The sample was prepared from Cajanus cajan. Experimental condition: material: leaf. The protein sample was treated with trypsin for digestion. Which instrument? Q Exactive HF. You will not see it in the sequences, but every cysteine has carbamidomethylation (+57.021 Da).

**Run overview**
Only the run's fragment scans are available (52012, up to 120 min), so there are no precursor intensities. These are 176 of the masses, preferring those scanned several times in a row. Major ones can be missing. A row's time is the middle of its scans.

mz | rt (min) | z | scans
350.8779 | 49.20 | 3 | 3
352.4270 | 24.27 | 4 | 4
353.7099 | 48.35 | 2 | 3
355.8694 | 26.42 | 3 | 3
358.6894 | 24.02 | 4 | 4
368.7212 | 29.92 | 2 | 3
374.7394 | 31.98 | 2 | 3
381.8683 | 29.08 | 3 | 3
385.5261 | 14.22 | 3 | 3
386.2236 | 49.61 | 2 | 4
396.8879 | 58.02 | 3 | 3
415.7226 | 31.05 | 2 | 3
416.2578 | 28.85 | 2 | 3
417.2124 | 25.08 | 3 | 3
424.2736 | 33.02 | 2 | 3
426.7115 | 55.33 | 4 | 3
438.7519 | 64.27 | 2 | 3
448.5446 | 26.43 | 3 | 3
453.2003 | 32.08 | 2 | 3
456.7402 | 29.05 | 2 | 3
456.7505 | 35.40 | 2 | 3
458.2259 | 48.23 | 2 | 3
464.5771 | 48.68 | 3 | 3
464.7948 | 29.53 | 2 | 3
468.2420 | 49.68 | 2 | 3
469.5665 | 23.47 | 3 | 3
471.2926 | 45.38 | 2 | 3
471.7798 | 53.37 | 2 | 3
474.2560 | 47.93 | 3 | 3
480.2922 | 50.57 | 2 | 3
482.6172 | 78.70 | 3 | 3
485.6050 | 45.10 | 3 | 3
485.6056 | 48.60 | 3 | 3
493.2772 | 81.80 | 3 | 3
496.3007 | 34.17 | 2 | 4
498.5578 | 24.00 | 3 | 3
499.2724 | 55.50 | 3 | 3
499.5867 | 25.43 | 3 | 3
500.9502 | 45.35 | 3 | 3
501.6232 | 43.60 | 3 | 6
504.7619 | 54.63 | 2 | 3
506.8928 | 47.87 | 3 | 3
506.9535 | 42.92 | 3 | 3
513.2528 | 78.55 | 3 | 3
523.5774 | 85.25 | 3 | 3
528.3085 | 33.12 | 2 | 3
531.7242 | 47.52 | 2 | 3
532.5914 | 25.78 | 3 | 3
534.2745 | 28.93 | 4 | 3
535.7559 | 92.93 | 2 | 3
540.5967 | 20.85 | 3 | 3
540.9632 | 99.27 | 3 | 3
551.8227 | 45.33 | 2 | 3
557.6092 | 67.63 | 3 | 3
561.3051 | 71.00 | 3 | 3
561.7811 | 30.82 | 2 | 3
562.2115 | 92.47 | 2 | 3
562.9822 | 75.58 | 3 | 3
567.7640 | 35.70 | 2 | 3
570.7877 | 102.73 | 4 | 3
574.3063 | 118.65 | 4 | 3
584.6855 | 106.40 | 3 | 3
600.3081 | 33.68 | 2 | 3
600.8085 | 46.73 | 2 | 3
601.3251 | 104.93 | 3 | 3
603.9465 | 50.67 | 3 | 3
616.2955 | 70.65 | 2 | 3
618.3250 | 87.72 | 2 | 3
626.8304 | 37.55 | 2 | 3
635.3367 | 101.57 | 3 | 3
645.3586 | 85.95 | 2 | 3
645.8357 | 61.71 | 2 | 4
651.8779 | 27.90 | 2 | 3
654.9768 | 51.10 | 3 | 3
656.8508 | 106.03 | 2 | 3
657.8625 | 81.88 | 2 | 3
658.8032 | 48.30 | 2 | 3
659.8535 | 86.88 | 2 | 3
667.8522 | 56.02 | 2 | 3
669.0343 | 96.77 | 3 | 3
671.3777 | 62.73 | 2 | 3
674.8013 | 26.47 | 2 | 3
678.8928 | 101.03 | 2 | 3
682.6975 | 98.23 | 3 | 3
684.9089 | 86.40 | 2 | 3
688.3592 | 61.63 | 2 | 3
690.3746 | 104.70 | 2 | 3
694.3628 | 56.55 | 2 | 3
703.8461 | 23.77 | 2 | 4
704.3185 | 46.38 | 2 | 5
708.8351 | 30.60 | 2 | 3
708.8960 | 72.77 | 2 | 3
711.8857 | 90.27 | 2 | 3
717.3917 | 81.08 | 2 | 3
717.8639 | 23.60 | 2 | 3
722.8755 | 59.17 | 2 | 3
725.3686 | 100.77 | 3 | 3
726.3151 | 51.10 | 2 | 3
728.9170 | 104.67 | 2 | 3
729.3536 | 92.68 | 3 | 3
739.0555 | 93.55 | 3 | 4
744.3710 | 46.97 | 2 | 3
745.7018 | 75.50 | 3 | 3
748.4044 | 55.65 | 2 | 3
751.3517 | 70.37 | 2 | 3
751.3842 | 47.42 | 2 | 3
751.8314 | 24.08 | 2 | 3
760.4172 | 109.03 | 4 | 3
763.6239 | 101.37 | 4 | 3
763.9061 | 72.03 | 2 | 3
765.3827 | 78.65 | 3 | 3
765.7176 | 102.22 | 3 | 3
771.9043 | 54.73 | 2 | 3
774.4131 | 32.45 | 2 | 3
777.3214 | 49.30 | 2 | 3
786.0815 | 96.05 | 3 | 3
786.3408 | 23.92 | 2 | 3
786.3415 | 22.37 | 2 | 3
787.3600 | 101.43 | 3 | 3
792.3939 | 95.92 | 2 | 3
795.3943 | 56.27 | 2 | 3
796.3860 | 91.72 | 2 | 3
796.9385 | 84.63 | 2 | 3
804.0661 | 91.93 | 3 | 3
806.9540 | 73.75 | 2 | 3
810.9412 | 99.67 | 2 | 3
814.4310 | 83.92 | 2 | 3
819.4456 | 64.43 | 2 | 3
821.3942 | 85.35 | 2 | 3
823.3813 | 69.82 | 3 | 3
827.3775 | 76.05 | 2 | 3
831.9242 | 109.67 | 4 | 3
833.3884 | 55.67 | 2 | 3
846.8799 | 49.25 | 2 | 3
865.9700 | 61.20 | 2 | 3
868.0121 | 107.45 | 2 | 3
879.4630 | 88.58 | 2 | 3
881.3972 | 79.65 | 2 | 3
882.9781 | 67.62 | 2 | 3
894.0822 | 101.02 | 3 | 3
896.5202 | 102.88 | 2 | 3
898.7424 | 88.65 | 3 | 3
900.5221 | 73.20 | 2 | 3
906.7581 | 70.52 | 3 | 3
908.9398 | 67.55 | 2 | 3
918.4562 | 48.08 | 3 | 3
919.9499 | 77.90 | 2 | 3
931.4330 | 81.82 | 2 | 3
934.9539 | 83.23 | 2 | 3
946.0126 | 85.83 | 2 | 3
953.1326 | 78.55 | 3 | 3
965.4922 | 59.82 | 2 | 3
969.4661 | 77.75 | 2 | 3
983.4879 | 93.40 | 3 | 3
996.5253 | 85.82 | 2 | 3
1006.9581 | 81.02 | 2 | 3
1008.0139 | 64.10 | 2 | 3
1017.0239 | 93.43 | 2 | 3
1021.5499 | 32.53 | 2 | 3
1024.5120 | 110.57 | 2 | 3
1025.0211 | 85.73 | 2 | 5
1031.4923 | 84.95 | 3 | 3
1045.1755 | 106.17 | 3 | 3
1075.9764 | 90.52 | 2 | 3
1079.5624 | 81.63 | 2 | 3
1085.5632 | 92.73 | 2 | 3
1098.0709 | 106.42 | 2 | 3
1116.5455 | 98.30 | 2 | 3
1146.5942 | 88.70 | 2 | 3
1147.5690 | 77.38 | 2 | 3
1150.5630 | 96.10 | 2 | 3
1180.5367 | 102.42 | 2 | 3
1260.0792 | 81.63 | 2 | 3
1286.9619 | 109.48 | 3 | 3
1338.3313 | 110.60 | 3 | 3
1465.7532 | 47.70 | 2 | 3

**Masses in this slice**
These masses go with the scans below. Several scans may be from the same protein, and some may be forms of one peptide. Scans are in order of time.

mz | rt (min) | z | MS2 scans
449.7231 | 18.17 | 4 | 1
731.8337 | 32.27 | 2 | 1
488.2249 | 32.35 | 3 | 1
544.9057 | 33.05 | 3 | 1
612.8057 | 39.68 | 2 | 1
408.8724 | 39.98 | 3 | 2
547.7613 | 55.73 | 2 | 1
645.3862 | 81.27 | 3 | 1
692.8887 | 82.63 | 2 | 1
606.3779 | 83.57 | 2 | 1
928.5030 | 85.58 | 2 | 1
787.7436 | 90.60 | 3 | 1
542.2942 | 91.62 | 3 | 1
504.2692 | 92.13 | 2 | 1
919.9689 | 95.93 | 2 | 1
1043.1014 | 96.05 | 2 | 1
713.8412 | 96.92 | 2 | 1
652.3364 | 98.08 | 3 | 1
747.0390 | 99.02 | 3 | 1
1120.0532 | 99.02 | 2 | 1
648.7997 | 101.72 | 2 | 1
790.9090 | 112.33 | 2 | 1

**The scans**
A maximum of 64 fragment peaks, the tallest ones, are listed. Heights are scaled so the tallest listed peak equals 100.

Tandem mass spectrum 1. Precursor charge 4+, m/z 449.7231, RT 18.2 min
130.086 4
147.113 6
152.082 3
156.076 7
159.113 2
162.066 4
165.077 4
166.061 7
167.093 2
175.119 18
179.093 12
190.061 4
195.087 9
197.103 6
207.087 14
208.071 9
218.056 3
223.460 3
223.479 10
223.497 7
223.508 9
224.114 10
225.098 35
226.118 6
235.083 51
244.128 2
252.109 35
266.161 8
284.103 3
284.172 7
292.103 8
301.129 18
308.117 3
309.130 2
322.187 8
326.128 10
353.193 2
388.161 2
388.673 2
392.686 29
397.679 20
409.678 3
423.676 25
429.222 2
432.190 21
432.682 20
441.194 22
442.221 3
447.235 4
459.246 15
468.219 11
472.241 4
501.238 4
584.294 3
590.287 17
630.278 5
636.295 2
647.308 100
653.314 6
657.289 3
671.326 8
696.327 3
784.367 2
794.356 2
Ion assignments: {"147.113": "y(1) +K", "284.172": "y(2) +H", "447.235": "y(3) +Y", "584.294": "y(4) +H", "671.326": "y(5) +S", "225.098": "b(2) +SH", "353.193": "b(3) +K", "468.219": "b(4) +D", "696.327": "b(6) +LD", "130.086": "y(1)-NH3", "266.161": "y(2)-H2O", "429.222": "y(3)-H2O", "653.314": "y(5)-H2O", "207.087": "b(2)-H2O", "197.103": "a(2)"}
Call: SHKDLDKDSVSHYHK [confident, 99%]
Protein: Protein transport protein SEC23 (KK1_020873, A0A151UBG7)

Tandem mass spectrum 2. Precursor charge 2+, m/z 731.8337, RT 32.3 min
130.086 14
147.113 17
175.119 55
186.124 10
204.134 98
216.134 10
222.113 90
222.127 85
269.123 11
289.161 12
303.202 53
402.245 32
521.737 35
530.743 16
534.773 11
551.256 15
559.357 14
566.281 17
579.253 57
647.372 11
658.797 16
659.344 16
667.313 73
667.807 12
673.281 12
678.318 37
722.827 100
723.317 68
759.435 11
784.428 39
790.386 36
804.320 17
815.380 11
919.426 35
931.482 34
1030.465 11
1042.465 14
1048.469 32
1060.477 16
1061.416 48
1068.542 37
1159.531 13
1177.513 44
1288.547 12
Ion assignments: {"175.119": "y(1) +R", "289.161": "y(2) +N", "402.245": "y(3) +L", "659.344": "y(5) +QE", "790.386": "y(6) +M", "919.426": "y(7) +E", "1048.469": "y(8) +E", "1177.513": "y(9) +E", "667.313": "y(10)²⁺ +R", "673.281": "b(5)", "804.320": "b(6) +M", "1061.416": "b(8) +QE", "1288.547": "b(10) +LN", "1030.465": "y(8)-H2O", "658.797": "y(10)-NH3²⁺", "269.123": "b(2)-NH3", "722.827": "parent-H2O²⁺", "723.317": "parent-NH3²⁺"}
Call: EREEEMQELNR [confident, 99%]
Protein: Transmembrane emp24 domain-containing protein 10 (KK1_041337, A0A151R4H0)

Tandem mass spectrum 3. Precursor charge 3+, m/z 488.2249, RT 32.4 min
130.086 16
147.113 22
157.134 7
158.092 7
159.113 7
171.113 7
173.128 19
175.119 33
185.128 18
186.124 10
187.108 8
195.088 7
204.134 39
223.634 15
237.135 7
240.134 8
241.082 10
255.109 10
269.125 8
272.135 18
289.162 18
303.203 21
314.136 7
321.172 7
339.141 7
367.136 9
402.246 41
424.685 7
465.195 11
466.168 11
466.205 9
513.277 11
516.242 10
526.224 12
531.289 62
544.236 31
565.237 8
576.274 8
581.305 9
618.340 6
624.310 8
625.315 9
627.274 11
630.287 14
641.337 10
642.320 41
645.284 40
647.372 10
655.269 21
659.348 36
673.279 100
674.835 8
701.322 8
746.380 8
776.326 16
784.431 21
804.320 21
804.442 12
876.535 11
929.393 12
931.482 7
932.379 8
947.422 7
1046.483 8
The same neutral mass as scan 2, in a different charge state and at about the same time. Shared peaks include that scan's b(5), b(6), y(1), y(2), y(3) and y(5).
Ion assignments: {"175.119": "y(1) +R", "289.162": "y(2) +N", "402.246": "y(3) +L", "531.289": "y(4) +E", "659.348": "y(5) +Q", "544.236": "b(4)", "673.279": "b(5) +E", "804.320": "b(6) +M", "932.379": "b(7) +Q", "158.092": "y(1)-NH3", "272.135": "y(2)-NH3", "513.277": "y(4)-H2O", "641.337": "y(5)-H2O", "642.320": "y(5)-NH3", "321.172": "y(5)-H2O²⁺", "269.125": "b(2)-NH3", "526.224": "b(4)-H2O", "655.269": "b(5)-H2O", "516.242": "a(4)", "645.284": "a(5)", "776.326": "a(6)"}
Call: EREEEMQELNR [confident, 99%]
Protein: Transmembrane emp24 domain-containing protein 10 (KK1_041337, A0A151R4H0)

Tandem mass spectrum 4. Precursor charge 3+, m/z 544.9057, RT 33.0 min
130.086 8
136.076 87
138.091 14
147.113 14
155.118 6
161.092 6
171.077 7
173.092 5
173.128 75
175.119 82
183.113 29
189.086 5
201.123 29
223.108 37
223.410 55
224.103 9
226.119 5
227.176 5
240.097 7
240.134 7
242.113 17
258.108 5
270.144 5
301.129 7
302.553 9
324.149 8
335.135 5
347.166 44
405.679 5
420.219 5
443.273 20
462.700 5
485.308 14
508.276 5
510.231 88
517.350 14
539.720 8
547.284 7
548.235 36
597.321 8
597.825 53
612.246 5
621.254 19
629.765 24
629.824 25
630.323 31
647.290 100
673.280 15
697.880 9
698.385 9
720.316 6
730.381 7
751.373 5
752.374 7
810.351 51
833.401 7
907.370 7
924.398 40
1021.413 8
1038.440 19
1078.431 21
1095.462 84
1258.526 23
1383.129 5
Ion assignments: {"175.119": "y(1) +R", "347.166": "y(3) +GD", "510.231": "y(4) +Y", "647.290": "y(5) +H", "324.149": "y(5)²⁺", "810.351": "y(6) +Y", "405.679": "y(6)²⁺", "924.398": "y(7) +N", "462.700": "y(7)²⁺", "1038.440": "y(8) +N", "1095.462": "y(9) +G", "548.235": "y(9)²⁺", "1258.526": "y(10) +Y", "629.765": "y(10)²⁺", "673.280": "y(11)²⁺ +S", "201.123": "b(2) +VT", "907.370": "y(7)-NH3", "1021.413": "y(8)-NH3", "1078.431": "y(9)-NH3", "539.720": "y(9)-NH3²⁺", "621.254": "y(10)-NH3²⁺", "183.113": "b(2)-H2O", "270.144": "b(3)-H2O", "173.128": "a(2)", "161.092": "int TS-CO", "171.077": "int TS-H2O", "189.086": "int TS", "301.129": "int YH", "335.135": "int YGN", "136.076": "Imm-Y"}
Call: VTSSYGNNYHYGDR [confident, 99%]
Protein: Transmembrane emp24 domain-containing protein 10 (KK1_041337, A0A151R4H0)

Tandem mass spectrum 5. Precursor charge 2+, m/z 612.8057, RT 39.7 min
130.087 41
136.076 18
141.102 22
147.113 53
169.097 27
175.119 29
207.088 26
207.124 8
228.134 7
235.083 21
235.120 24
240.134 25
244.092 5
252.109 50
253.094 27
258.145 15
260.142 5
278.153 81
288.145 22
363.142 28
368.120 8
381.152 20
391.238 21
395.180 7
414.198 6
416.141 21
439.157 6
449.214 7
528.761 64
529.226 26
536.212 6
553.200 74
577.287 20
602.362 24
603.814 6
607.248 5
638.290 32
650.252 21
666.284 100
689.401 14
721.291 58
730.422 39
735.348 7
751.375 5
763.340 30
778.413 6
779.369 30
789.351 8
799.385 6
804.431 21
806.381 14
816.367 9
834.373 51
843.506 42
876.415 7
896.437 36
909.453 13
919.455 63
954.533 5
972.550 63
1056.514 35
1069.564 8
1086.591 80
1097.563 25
Ion assignments: {"147.113": "y(1) +K", "278.153": "y(2) +M", "391.238": "y(3) +I", "689.401": "y(6) +ANI", "804.431": "y(7) +D", "919.455": "y(8) +D", "1056.514": "y(9) +H", "528.761": "y(9)²⁺", "577.287": "y(10)²⁺ +P", "169.097": "b(2) +AP", "536.212": "b(5) +HDD", "607.248": "b(6) +A", "721.291": "b(7) +N", "834.373": "b(8) +I", "130.087": "y(1)-NH3", "260.142": "y(2)-H2O", "288.145": "b(3)-H2O", "816.367": "b(8)-H2O", "141.102": "a(2)", "806.381": "a(8)", "368.120": "int HDD", "414.198": "int DANI", "416.141": "int DDAN", "439.157": "int HDDA", "650.252": "int PHDDAN"}
Call: APHDDANIIMK [confident, 99%]
Protein: Protein transport protein SEC23 (KK1_020873, A0A151UBG7)
Looks chimeric with: HNEIQTVNIR, charge 2, m/z 612.33; its peaks: y(1) 175.119, b(2) 252.109, b(3) 381.152, y(5) 602.362, y(6) 730.422, y(7) 843.506, y(8) 972.550, y(9) 1086.591

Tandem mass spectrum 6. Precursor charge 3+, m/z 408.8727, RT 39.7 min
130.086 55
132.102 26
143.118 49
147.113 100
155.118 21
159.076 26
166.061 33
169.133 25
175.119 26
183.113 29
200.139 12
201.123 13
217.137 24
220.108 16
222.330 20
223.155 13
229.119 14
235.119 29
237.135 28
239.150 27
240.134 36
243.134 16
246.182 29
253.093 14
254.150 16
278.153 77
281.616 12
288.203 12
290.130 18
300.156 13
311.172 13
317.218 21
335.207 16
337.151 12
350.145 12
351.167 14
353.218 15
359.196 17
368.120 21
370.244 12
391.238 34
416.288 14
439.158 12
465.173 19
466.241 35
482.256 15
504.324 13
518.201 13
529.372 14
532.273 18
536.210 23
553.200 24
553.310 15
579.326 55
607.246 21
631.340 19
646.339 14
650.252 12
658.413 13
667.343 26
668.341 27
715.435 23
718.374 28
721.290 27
Same neutral mass as scan 5, in a different charge state and at about the same time. Shared peaks include that scan's b(5), b(6), b(7), y(1), y(2) and y(3).
Ion assignments: {"147.113": "y(1) +K", "278.153": "y(2) +M", "391.238": "y(3) +I", "504.324": "y(4) +I", "536.210": "b(5)", "607.246": "b(6) +A", "721.290": "b(7) +N", "130.086": "y(1)-NH3", "518.201": "b(5)-H2O", "350.145": "int PHD", "368.120": "int HDD", "439.158": "int HDDA", "465.173": "int PHDD", "650.252": "int PHDDAN"}
Call: APHDDANIIMK [confident, 99%]
Protein: Protein transport protein SEC23 (KK1_020873, A0A151UBG7)

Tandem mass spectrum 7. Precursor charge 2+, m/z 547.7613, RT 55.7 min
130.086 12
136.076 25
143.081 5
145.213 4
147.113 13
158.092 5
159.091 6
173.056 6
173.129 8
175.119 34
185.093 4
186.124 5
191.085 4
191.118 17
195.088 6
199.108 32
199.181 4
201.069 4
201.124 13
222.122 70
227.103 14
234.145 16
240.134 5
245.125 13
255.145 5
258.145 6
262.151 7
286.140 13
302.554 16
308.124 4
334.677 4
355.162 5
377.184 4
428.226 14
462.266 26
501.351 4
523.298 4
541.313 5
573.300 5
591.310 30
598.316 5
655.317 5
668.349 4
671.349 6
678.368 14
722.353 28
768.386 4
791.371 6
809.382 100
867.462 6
Ion assignments: {"175.119": "y(1) +R", "262.151": "y(2) +S", "462.266": "y(4) +SI", "591.310": "y(5) +E", "722.353": "y(6) +M", "809.382": "y(7) +S", "173.056": "b(2) +DG", "286.140": "b(3) +L", "158.092": "y(1)-NH3", "245.125": "y(2)-NH3", "573.300": "y(5)-H2O", "791.371": "y(7)-H2O", "355.162": "b(4)-H2O", "258.145": "a(3)", "173.129": "int LS-CO", "201.124": "int LS"}
Call: DGLSMESISR [confident, 99%]
Protein: Protein transport protein SEC23 (KK1_020873, A0A151UBG7)

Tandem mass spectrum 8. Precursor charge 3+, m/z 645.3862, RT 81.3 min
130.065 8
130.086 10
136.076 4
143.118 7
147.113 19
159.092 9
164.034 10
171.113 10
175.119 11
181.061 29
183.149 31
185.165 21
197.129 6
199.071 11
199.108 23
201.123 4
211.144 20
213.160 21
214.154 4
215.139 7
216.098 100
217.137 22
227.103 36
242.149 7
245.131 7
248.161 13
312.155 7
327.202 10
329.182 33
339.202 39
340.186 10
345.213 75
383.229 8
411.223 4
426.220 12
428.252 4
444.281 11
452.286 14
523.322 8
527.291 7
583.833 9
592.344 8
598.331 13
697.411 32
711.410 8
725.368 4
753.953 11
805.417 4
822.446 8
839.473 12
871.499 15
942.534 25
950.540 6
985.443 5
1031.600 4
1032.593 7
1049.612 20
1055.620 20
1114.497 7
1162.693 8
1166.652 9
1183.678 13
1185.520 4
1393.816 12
Ion assignments: {"147.113": "y(1) +K", "248.161": "y(2) +T", "345.213": "y(3) +P", "444.281": "y(4) +V", "871.499": "y(8)", "942.534": "y(9) +A", "1055.620": "y(10) +L", "1183.678": "y(11) +Q", "592.344": "y(11)²⁺", "1393.816": "y(13) +PI", "697.411": "y(13)²⁺", "753.953": "y(14)²⁺ +L", "216.098": "b(2) +SQ", "329.182": "b(3) +L", "428.252": "b(4) +V", "130.086": "y(1)-NH3", "327.202": "y(3)-H2O", "1166.652": "y(11)-NH3", "583.833": "y(11)-NH3²⁺", "199.071": "b(2)-NH3", "312.155": "b(3)-NH3", "411.223": "b(4)-NH3", "523.322": "b(5)-H2O", "171.113": "int PT-CO", "183.149": "int LP-CO", "185.165": "int LV-CO", "197.129": "int VP", "199.108": "int PT", "211.144": "int LP", "213.160": "int LV", "214.154": "int QL-CO", "242.149": "int QL", "339.202": "int PIQ", "452.286": "int LPIQ"}
Call: SQLVLPIQLANANKVPTK [confident, 99%]
Protein: Basic 7S globulin (KK1_005444, A0A151U0Q4)

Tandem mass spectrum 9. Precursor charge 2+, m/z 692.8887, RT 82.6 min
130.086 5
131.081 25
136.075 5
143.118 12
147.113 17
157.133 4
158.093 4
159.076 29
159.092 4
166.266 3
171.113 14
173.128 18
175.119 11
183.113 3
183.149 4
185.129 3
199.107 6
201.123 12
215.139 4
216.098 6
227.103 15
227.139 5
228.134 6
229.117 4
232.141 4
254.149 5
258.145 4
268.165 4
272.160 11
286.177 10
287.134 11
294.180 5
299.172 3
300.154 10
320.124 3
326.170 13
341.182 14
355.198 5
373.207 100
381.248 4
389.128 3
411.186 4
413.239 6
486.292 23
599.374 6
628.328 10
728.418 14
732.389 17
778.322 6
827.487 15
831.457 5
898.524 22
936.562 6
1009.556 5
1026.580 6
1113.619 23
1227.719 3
Ion assignments: {"147.113": "y(1) +K", "373.207": "y(3) +PE", "486.292": "y(4) +L", "599.374": "y(5) +L", "728.418": "y(6) +E", "827.487": "y(7) +V", "898.524": "y(8) +A", "1026.580": "y(9) +Q", "1113.619": "y(10) +S", "159.076": "b(2) +SA", "272.160": "b(3) +L", "130.086": "y(1)-NH3", "258.145": "y(2)-H2O", "355.198": "y(3)-H2O", "1009.556": "y(9)-NH3", "254.149": "b(3)-H2O", "341.182": "b(4)-H2O", "131.081": "a(2)", "143.118": "int AV-CO", "157.133": "int AL-CO", "171.113": "int AV", "173.128": "int LS-CO", "183.113": "int LS-H2O", "185.129": "int AL", "199.107": "int PE-CO", "201.123": "int LS", "216.098": "int SQ", "227.103": "int PE", "229.117": "int VE", "287.134": "int SQA", "299.172": "int QAV", "300.154": "int AVE", "413.239": "int AVEL"}
Call: SALSQAVELLPEK [confident, 99%]
Protein: Protein transport protein SEC23 (KK1_020873, A0A151UBG7)

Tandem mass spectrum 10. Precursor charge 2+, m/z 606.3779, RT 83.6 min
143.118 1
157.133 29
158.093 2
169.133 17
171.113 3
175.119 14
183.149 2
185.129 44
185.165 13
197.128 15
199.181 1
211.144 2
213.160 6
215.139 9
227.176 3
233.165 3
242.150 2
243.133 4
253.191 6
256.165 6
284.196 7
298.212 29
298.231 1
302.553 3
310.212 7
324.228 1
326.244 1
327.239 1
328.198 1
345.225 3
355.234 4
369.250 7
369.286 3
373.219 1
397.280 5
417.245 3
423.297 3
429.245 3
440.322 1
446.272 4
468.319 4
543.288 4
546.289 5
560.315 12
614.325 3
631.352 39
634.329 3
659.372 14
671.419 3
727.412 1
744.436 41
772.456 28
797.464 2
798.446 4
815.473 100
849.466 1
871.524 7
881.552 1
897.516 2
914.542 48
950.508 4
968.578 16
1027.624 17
Ion assignments: {"175.119": "y(1) +R", "345.225": "y(3) +GI", "446.272": "y(4) +T", "560.315": "y(5) +N", "631.352": "y(6) +A", "744.436": "y(7) +L", "815.473": "y(8) +A", "914.542": "y(9) +V", "1027.624": "y(10) +L", "185.129": "b(2) +AL", "298.212": "b(3) +L", "397.280": "b(4) +V", "468.319": "b(5) +A", "158.093": "y(1)-NH3", "328.198": "y(3)-NH3", "429.245": "y(4)-NH3", "543.288": "y(5)-NH3", "614.325": "y(6)-NH3", "727.412": "y(7)-NH3", "797.464": "y(8)-H2O", "798.446": "y(8)-NH3", "897.516": "y(9)-NH3", "157.133": "a(2)", "369.286": "a(4)", "440.322": "a(5)", "143.118": "int VA-CO", "171.113": "int VA", "185.165": "int LV-CO", "199.181": "int LL-CO", "213.160": "int LV", "227.176": "int LL", "256.165": "int ALA", "284.196": "int LVA", "326.244": "int LLV", "355.234": "int VALA"}
Call: ALLVALANTGIR [confident, 99%]
Protein: glucan endo-1,3-beta-D-glucosidase (KK1_016035, A0A151T3G4)
Looks chimeric with: LEPVIIELER, charge 2, m/z 605.86; its peaks: b(2) 243.133, y(3) 417.245, y(4) 546.289, y(5) 659.372, y(6) 772.456, y(7) 871.524, y(8) 968.578

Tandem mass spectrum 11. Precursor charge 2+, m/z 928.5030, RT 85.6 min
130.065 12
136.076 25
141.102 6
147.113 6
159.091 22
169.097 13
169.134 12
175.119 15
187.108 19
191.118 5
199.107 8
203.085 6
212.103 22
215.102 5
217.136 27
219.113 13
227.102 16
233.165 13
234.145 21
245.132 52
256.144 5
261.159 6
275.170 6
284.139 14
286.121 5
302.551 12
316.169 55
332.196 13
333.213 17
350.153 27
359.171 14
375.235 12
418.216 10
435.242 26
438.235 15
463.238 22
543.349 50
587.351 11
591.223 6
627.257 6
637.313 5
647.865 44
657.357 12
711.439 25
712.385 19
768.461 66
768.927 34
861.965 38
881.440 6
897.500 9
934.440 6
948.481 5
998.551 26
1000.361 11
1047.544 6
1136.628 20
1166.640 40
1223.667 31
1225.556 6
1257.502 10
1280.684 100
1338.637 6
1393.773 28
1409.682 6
Ion assignments: {"147.113": "y(1) +K", "234.145": "y(2) +S", "333.213": "y(3) +V", "543.349": "y(5) +PI", "711.439": "y(7) +PA", "768.461": "y(8) +G", "897.500": "y(9) +E", "998.551": "y(10) +T", "1166.640": "y(12) +PA", "1223.667": "y(13) +G", "1280.684": "y(14) +G", "1393.773": "y(15) +I", "245.132": "b(2) +IM", "316.169": "b(3) +A", "463.238": "b(4) +F", "217.136": "a(2)", "435.242": "a(4)", "141.102": "int PA-CO", "169.097": "int PA", "187.108": "int VS", "191.118": "int AF-CO", "203.085": "int MA", "212.103": "int GGP", "219.113": "int AF", "233.165": "int FI-CO", "261.159": "int FI", "332.196": "int AFI", "350.153": "int MAF"}
Call: IMAFIGGPATEGPAPIVSK [confident, 99%]
Protein: Protein transport protein SEC23 (KK1_020873, A0A151UBG7)

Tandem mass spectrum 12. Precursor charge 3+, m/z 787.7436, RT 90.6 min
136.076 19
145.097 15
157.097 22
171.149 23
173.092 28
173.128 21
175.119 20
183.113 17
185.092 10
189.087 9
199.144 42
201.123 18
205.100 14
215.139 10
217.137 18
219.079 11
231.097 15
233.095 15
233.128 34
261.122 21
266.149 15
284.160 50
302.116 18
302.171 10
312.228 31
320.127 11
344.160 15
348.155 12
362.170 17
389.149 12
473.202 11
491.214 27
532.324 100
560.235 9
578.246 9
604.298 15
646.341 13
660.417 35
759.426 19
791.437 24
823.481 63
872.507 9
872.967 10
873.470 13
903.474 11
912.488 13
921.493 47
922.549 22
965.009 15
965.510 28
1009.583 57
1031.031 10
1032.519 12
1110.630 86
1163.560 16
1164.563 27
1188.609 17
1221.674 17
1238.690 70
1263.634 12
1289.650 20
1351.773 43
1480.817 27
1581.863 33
Ion assignments: {"175.119": "y(1) +R", "532.324": "y(4) +PFL", "660.417": "y(5) +K", "823.481": "y(6) +Y", "922.549": "y(7) +V", "1009.583": "y(8) +S", "1110.630": "y(9) +T", "1238.690": "y(10) +Q", "1351.773": "y(11) +L", "1480.817": "y(12) +E", "1581.863": "y(13) +T", "791.437": "y(13)²⁺", "872.967": "y(14)²⁺ +Y", "921.493": "y(15)²⁺ +P", "965.009": "y(16)²⁺ +S", "201.123": "b(2) +IS", "302.171": "b(3) +T", "912.488": "y(15)-H2O²⁺", "183.113": "b(2)-H2O", "284.160": "b(3)-H2O", "173.128": "a(2)", "157.097": "int SP-CO", "185.092": "int SP", "189.087": "int ST", "205.100": "int TM-CO", "219.079": "int MS", "231.097": "int TE", "233.095": "int TM", "233.128": "int PY-CO", "261.122": "int PY", "302.116": "int STM-H2O", "320.127": "int STM", "344.160": "int PYT-H2O", "348.155": "int SPY", "362.170": "int PYT", "491.214": "int PYTE", "604.298": "int PYTEL", "136.076": "Imm-Y", "873.470": "y(14)²⁺ iso1", "965.510": "y(16)²⁺ iso1"}
Call: ISTMSPYTELQTSVYKPFLR [confident, 99%]
Protein: Basic 7S globulin (KK1_005444, A0A151U0Q4)
Looks chimeric with: TALTDNSIIEEALGK, charge 2, m/z 787.91; its peaks: b(2) 173.092, y(6) 646.341, y(7) 759.426, y(8) 872.507, y(11) 1188.609, y(12) 1289.650

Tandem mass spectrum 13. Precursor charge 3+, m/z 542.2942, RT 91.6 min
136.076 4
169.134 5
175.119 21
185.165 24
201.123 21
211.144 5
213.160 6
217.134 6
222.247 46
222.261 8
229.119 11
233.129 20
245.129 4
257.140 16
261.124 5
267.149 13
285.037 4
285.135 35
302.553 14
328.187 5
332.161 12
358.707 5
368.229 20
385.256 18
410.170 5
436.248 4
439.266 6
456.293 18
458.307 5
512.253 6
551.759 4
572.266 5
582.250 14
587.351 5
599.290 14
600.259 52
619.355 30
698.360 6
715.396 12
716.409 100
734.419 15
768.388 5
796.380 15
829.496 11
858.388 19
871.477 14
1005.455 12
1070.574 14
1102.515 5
Ion assignments: {"175.119": "y(1) +R", "385.256": "y(3) +PL", "456.293": "y(4) +A", "619.355": "y(5) +Y", "716.409": "y(6) +P", "358.707": "y(6)²⁺", "829.496": "y(7) +L", "285.135": "b(2) +HF", "600.259": "b(5) +PSM", "796.380": "b(7) +PV", "368.229": "y(3)-NH3", "439.266": "y(4)-NH3", "582.250": "b(5)-H2O", "257.140": "a(2)", "572.266": "a(5)", "768.388": "a(7)", "211.144": "int LP", "217.134": "int FP-CO", "233.129": "int PY-CO", "245.129": "int FP", "261.124": "int PY", "332.161": "int FPS", "512.253": "int PSMPV", "136.076": "Imm-Y"}
Call: HFPSMPVLPYAPLR [confident, 99%]
Protein: Protein transport protein SEC23 (KK1_020873, A0A151UBG7)
Looks chimeric with: LVDILAQHFEIVAR, charge 3, m/z 541.98; its peaks: b(2) 213.160, b(3) 328.187, y(4) 458.307, y(5) 587.351, y(6) 734.419, y(7) 871.477, y(9) 1070.574

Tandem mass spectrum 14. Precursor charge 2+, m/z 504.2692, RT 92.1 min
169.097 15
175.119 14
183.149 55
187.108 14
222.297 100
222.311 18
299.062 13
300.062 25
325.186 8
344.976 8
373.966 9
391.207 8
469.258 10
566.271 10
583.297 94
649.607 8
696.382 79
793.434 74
Ion assignments: {"175.119": "y(1) +R", "469.258": "y(3) +FF", "583.297": "y(4) +N", "696.382": "y(5) +L", "793.434": "y(6) +P", "566.271": "y(4)-NH3", "187.108": "a(2)", "325.186": "int PLN"}
Call: VDPLNFFR [confident, 99%]
Protein: Reticuline oxidase-like protein (KK1_028595, A0A151S4C8)

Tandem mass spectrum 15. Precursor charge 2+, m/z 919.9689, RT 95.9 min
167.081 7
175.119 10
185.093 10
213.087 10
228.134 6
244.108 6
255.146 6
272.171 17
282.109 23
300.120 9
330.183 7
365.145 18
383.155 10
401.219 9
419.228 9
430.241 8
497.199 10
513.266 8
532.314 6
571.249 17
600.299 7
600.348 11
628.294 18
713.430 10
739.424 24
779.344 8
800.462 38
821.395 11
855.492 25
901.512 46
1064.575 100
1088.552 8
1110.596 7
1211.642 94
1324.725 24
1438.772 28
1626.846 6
Ion assignments: {"175.119": "y(1) +R", "272.171": "y(2) +P", "430.241": "y(4) +GT", "600.348": "y(6) +GI", "713.430": "y(7) +L", "800.462": "y(8) +S", "901.512": "y(9) +T", "1064.575": "y(10) +Y", "1211.642": "y(11) +F", "1324.725": "y(12) +L", "1438.772": "y(13) +N", "1626.846": "y(15) +ST", "213.087": "b(2) +DP", "300.120": "b(3) +S", "628.294": "b(6) +TNL", "255.146": "y(2)-NH3", "282.109": "b(3)-H2O", "383.155": "b(4)-H2O", "497.199": "b(5)-H2O", "185.093": "a(2)", "600.299": "a(6)", "228.134": "int NL", "513.266": "int PSTNL"}
Call: DPSTNLFYTSLGIGTPR [confident, 99%]
Protein: Basic 7S globulin (KK1_005444, A0A151U0Q4)

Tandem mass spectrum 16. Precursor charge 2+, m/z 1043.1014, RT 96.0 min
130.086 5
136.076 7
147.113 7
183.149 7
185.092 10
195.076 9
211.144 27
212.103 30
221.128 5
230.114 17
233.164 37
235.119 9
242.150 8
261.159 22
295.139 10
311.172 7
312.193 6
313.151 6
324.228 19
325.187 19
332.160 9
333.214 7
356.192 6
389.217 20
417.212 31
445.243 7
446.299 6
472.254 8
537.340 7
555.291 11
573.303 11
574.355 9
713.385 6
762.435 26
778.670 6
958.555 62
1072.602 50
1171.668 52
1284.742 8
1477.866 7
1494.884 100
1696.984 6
Ion assignments: {"147.113": "y(1) +K", "333.214": "y(3) +SV", "446.299": "y(4) +I", "574.355": "y(6) +GA", "762.435": "y(8) +ST", "958.555": "y(10) +PV", "1072.602": "y(11) +N", "1171.668": "y(12) +V", "1284.742": "y(13) +I", "1494.884": "y(15) +PL", "1696.984": "y(17) +TT", "261.159": "b(2) +FL", "389.217": "b(3) +Q", "130.086": "y(1)-NH3", "1477.866": "y(15)-NH3", "472.254": "b(4)-H2O", "573.303": "b(5)-H2O", "233.164": "a(2)", "183.149": "int PL-CO", "211.144": "int PL", "212.103": "int NP", "230.114": "int QT", "242.150": "int LQ", "311.172": "int VNP", "312.193": "int TPL", "324.228": "int PLI", "537.340": "int PLIVN"}
Call: FLQTTPLIVNPVSTGAISVK [confident, 99%]
Protein: Basic 7S globulin (KK1_005444, A0A151U0Q4)

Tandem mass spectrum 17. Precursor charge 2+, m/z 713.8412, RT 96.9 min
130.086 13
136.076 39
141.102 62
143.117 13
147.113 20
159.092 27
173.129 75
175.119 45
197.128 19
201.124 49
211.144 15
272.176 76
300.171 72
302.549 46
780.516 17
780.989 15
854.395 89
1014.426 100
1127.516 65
Ion assignments: {"175.119": "y(1) +R", "854.395": "y(6)", "1014.426": "y(7) +C", "1127.516": "y(8) +I", "300.171": "b(2) +IW", "272.176": "a(2)", "159.092": "Imm-W"}
Call: IWICPFCFQR [probable, 90%]
Protein: Protein transport protein SEC23 (KK1_020873, A0A151UBG7)

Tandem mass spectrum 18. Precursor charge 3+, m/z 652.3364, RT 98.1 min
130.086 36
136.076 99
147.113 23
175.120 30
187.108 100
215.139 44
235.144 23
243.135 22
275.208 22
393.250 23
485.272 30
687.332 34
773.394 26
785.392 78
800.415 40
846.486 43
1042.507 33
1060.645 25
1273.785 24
Ion assignments: {"147.113": "y(1) +K", "393.250": "y(3) +FV", "1042.507": "y(8)", "687.332": "b(6)", "800.415": "b(7) +L", "130.086": "y(1)-NH3", "187.108": "a(2)", "215.139": "int LE-CO", "243.135": "int LE", "485.272": "int KDQL"}
Call: DVTKDQLLEQMNFFVK [probable, 90%]
Protein: Protein transport protein SEC23 (KK1_020873, A0A151UBG7)

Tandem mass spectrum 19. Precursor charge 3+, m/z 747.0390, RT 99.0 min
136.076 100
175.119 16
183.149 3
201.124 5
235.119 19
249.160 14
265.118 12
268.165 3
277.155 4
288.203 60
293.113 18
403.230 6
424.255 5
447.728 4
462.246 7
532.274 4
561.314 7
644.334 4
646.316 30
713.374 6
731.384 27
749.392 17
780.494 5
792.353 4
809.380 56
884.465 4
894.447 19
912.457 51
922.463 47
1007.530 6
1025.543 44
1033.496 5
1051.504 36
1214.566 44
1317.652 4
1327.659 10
Ion assignments: {"175.119": "y(1) +R", "288.203": "y(2) +L", "403.230": "y(3) +D", "532.274": "y(4) +E", "646.316": "y(5) +N", "809.380": "y(6) +Y", "922.463": "y(7) +L", "1051.504": "y(8) +E", "1214.566": "y(9) +Y", "1327.659": "y(10) +I", "235.119": "b(2) +HP", "462.246": "b(5) +GVA", "561.314": "b(6) +V", "749.392": "b(8) +ST", "912.457": "b(9) +Y", "1025.543": "b(10) +I", "1317.652": "b(12) +YE", "792.353": "y(6)-NH3", "1033.496": "y(8)-H2O", "731.384": "b(8)-H2O", "894.447": "b(9)-H2O", "447.728": "b(9)-H2O²⁺", "1007.530": "b(10)-H2O", "884.465": "a(9)", "249.160": "int YI-CO", "265.118": "int TY", "277.155": "int YI", "293.113": "int YE", "424.255": "int PGVAV", "136.076": "Imm-Y"}
Call: HPGVAVSTYIYELYNEDLR [confident, 99%]
Protein: glucan endo-1,3-beta-D-glucosidase (KK1_016035, A0A151T3G4)

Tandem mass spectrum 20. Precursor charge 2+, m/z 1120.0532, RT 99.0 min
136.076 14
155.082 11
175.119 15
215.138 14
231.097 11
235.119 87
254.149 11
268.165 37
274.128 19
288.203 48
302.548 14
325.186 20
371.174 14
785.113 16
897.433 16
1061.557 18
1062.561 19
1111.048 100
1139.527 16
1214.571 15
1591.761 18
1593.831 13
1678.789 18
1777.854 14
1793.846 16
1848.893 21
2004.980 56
Same neutral mass as scan 19, at another charge and at about the same time. Recurring here: scan 19's b(2), y(1), y(2) and y(9).
Ion assignments: {"175.119": "y(1) +R", "288.203": "y(2) +L", "1214.571": "y(9)", "1591.761": "y(12) +TYI", "1678.789": "y(13) +S", "1777.854": "y(14) +V", "1848.893": "y(15) +A", "2004.980": "y(17) +GV", "235.119": "b(2) +HP", "274.128": "b(3)-H2O", "1111.048": "parent-H2O²⁺", "155.082": "int PG", "254.149": "int PGV", "325.186": "int PGVA", "136.076": "Imm-Y"}
Call: HPGVAVSTYIYELYNEDLR [probable, 90%]
Protein: glucan endo-1,3-beta-D-glucosidase (KK1_016035, A0A151T3G4)

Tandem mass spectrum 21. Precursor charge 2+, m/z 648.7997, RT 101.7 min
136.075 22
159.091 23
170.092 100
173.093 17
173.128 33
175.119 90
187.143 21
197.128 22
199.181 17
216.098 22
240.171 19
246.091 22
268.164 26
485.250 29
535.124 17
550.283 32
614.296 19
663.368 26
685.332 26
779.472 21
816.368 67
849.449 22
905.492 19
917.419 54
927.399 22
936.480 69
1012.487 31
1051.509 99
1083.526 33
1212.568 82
Ion assignments: {"175.119": "y(1) +R", "550.283": "y(4) +LMM", "663.368": "y(5) +L", "849.449": "y(6) +W", "936.480": "y(7) +S", "1051.509": "y(8) +D", "246.091": "b(2) +NM", "159.091": "Imm-W"}
Call: NMDSWLLMMR [confident, 99%]
Protein: Pentatricopeptide repeat-containing protein At2g15690 (KK1_020593, A0A151UAL5)

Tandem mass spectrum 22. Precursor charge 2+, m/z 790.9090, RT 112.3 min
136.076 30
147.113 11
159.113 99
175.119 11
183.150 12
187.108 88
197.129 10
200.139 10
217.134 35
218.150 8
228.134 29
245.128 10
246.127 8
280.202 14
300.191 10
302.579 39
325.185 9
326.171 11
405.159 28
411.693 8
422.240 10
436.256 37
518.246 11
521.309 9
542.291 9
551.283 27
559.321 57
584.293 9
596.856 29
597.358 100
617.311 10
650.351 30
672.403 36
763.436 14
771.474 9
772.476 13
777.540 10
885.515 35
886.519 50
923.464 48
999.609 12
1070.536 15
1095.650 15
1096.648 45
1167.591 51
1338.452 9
Ion assignments: {"147.113": "y(1) +K", "218.150": "y(2) +A", "436.256": "y(4) +FA", "551.283": "y(5) +D", "650.351": "y(6) +V", "763.436": "y(7) +I", "923.464": "y(8) +C", "1070.536": "y(9) +F", "1167.591": "y(10) +P", "584.293": "y(10)²⁺", "187.108": "b(2) +SV", "300.191": "b(3) +L", "200.139": "y(2)-H2O", "159.113": "a(2)", "325.185": "int LNP", "405.159": "int PFC", "518.246": "int PFCI", "617.311": "int PFCIV"}
Call: SVLNPFCIVDFAAK [confident, 99%]
Protein: Protein transport protein SEC23 (KK1_020873, A0A151UBG7)

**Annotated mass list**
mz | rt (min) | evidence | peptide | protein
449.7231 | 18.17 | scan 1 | SHKDLDKDSVSHYHK | Protein transport protein SEC23 (A0A151UBG7)
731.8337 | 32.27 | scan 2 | EREEEMQELNR | Transmembrane emp24 domain-containing protein 10 (A0A151R4H0)
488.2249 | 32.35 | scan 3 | EREEEMQELNR | Transmembrane emp24 domain-containing protein 10 (A0A151R4H0)
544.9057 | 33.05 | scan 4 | VTSSYGNNYHYGDR | Transmembrane emp24 domain-containing protein 10 (A0A151R4H0)
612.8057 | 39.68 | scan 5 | APHDDANIIMK | Protein transport protein SEC23 (A0A151UBG7)
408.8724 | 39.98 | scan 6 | APHDDANIIMK | Protein transport protein SEC23 (A0A151UBG7)
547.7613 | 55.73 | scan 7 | DGLSMESISR | Protein transport protein SEC23 (A0A151UBG7)
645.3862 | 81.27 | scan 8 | SQLVLPIQLANANKVPTK | Basic 7S globulin (A0A151U0Q4)
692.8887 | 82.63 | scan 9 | SALSQAVELLPEK | Protein transport protein SEC23 (A0A151UBG7)
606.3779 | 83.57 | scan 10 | ALLVALANTGIR | glucan endo-1,3-beta-D-glucosidase (A0A151T3G4)
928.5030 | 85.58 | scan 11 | IMAFIGGPATEGPAPIVSK | Protein transport protein SEC23 (A0A151UBG7)
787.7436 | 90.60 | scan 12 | ISTMSPYTELQTSVYKPFLR | Basic 7S globulin (A0A151U0Q4)
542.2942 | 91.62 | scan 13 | HFPSMPVLPYAPLR | Protein transport protein SEC23 (A0A151UBG7)
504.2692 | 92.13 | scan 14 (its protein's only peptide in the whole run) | VDPLNFFR | Reticuline oxidase-like protein (A0A151S4C8) (rests on one peptide)
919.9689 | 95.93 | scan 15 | DPSTNLFYTSLGIGTPR | Basic 7S globulin (A0A151U0Q4)
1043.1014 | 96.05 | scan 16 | FLQTTPLIVNPVSTGAISVK | Basic 7S globulin (A0A151U0Q4)
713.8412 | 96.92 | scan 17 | IWICPFCFQR | Protein transport protein SEC23 (A0A151UBG7)
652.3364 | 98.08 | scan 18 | DVTKDQLLEQMNFFVK | Protein transport protein SEC23 (A0A151UBG7)
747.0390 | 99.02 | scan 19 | HPGVAVSTYIYELYNEDLR | glucan endo-1,3-beta-D-glucosidase (A0A151T3G4)
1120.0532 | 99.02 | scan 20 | HPGVAVSTYIYELYNEDLR | glucan endo-1,3-beta-D-glucosidase (A0A151T3G4)
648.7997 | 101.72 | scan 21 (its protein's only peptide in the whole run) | NMDSWLLMMR | Pentatricopeptide repeat-containing protein At2g15690 (A0A151UAL5) (rests on one peptide)
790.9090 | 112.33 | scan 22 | SVLNPFCIVDFAAK | Protein transport protein SEC23 (A0A151UBG7)

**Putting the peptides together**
- Scans 1, 5, 6, 7, 9, 11, 13, 17, 18 and 22: 9 peptides of Protein transport protein SEC23 (KK1_020873, A0A151UBG7). These scans cover residues 43-56, 62-85, 145-157, 190-205, 219-228, 286-304, 312-326 and 689-699 of its 769 residues.
- Scans 2, 3 and 4: 2 peptides of Transmembrane emp24 domain-containing protein 10 (KK1_041337, A0A151R4H0). These scans cover residues 73-86 and 167-177 of its 215 residues.
- Scans 8, 12, 15 and 16: 4 peptides of Basic 7S globulin (KK1_005444, A0A151U0Q4). These scans cover residues 42-58, 184-201, 230-249 and 289-308 of its 432 residues.
- Scans 10, 19 and 20: 2 peptides of glucan endo-1,3-beta-D-glucosidase (KK1_016035, A0A151T3G4). These scans cover residues 56-67 and 298-316 of its 463 residues.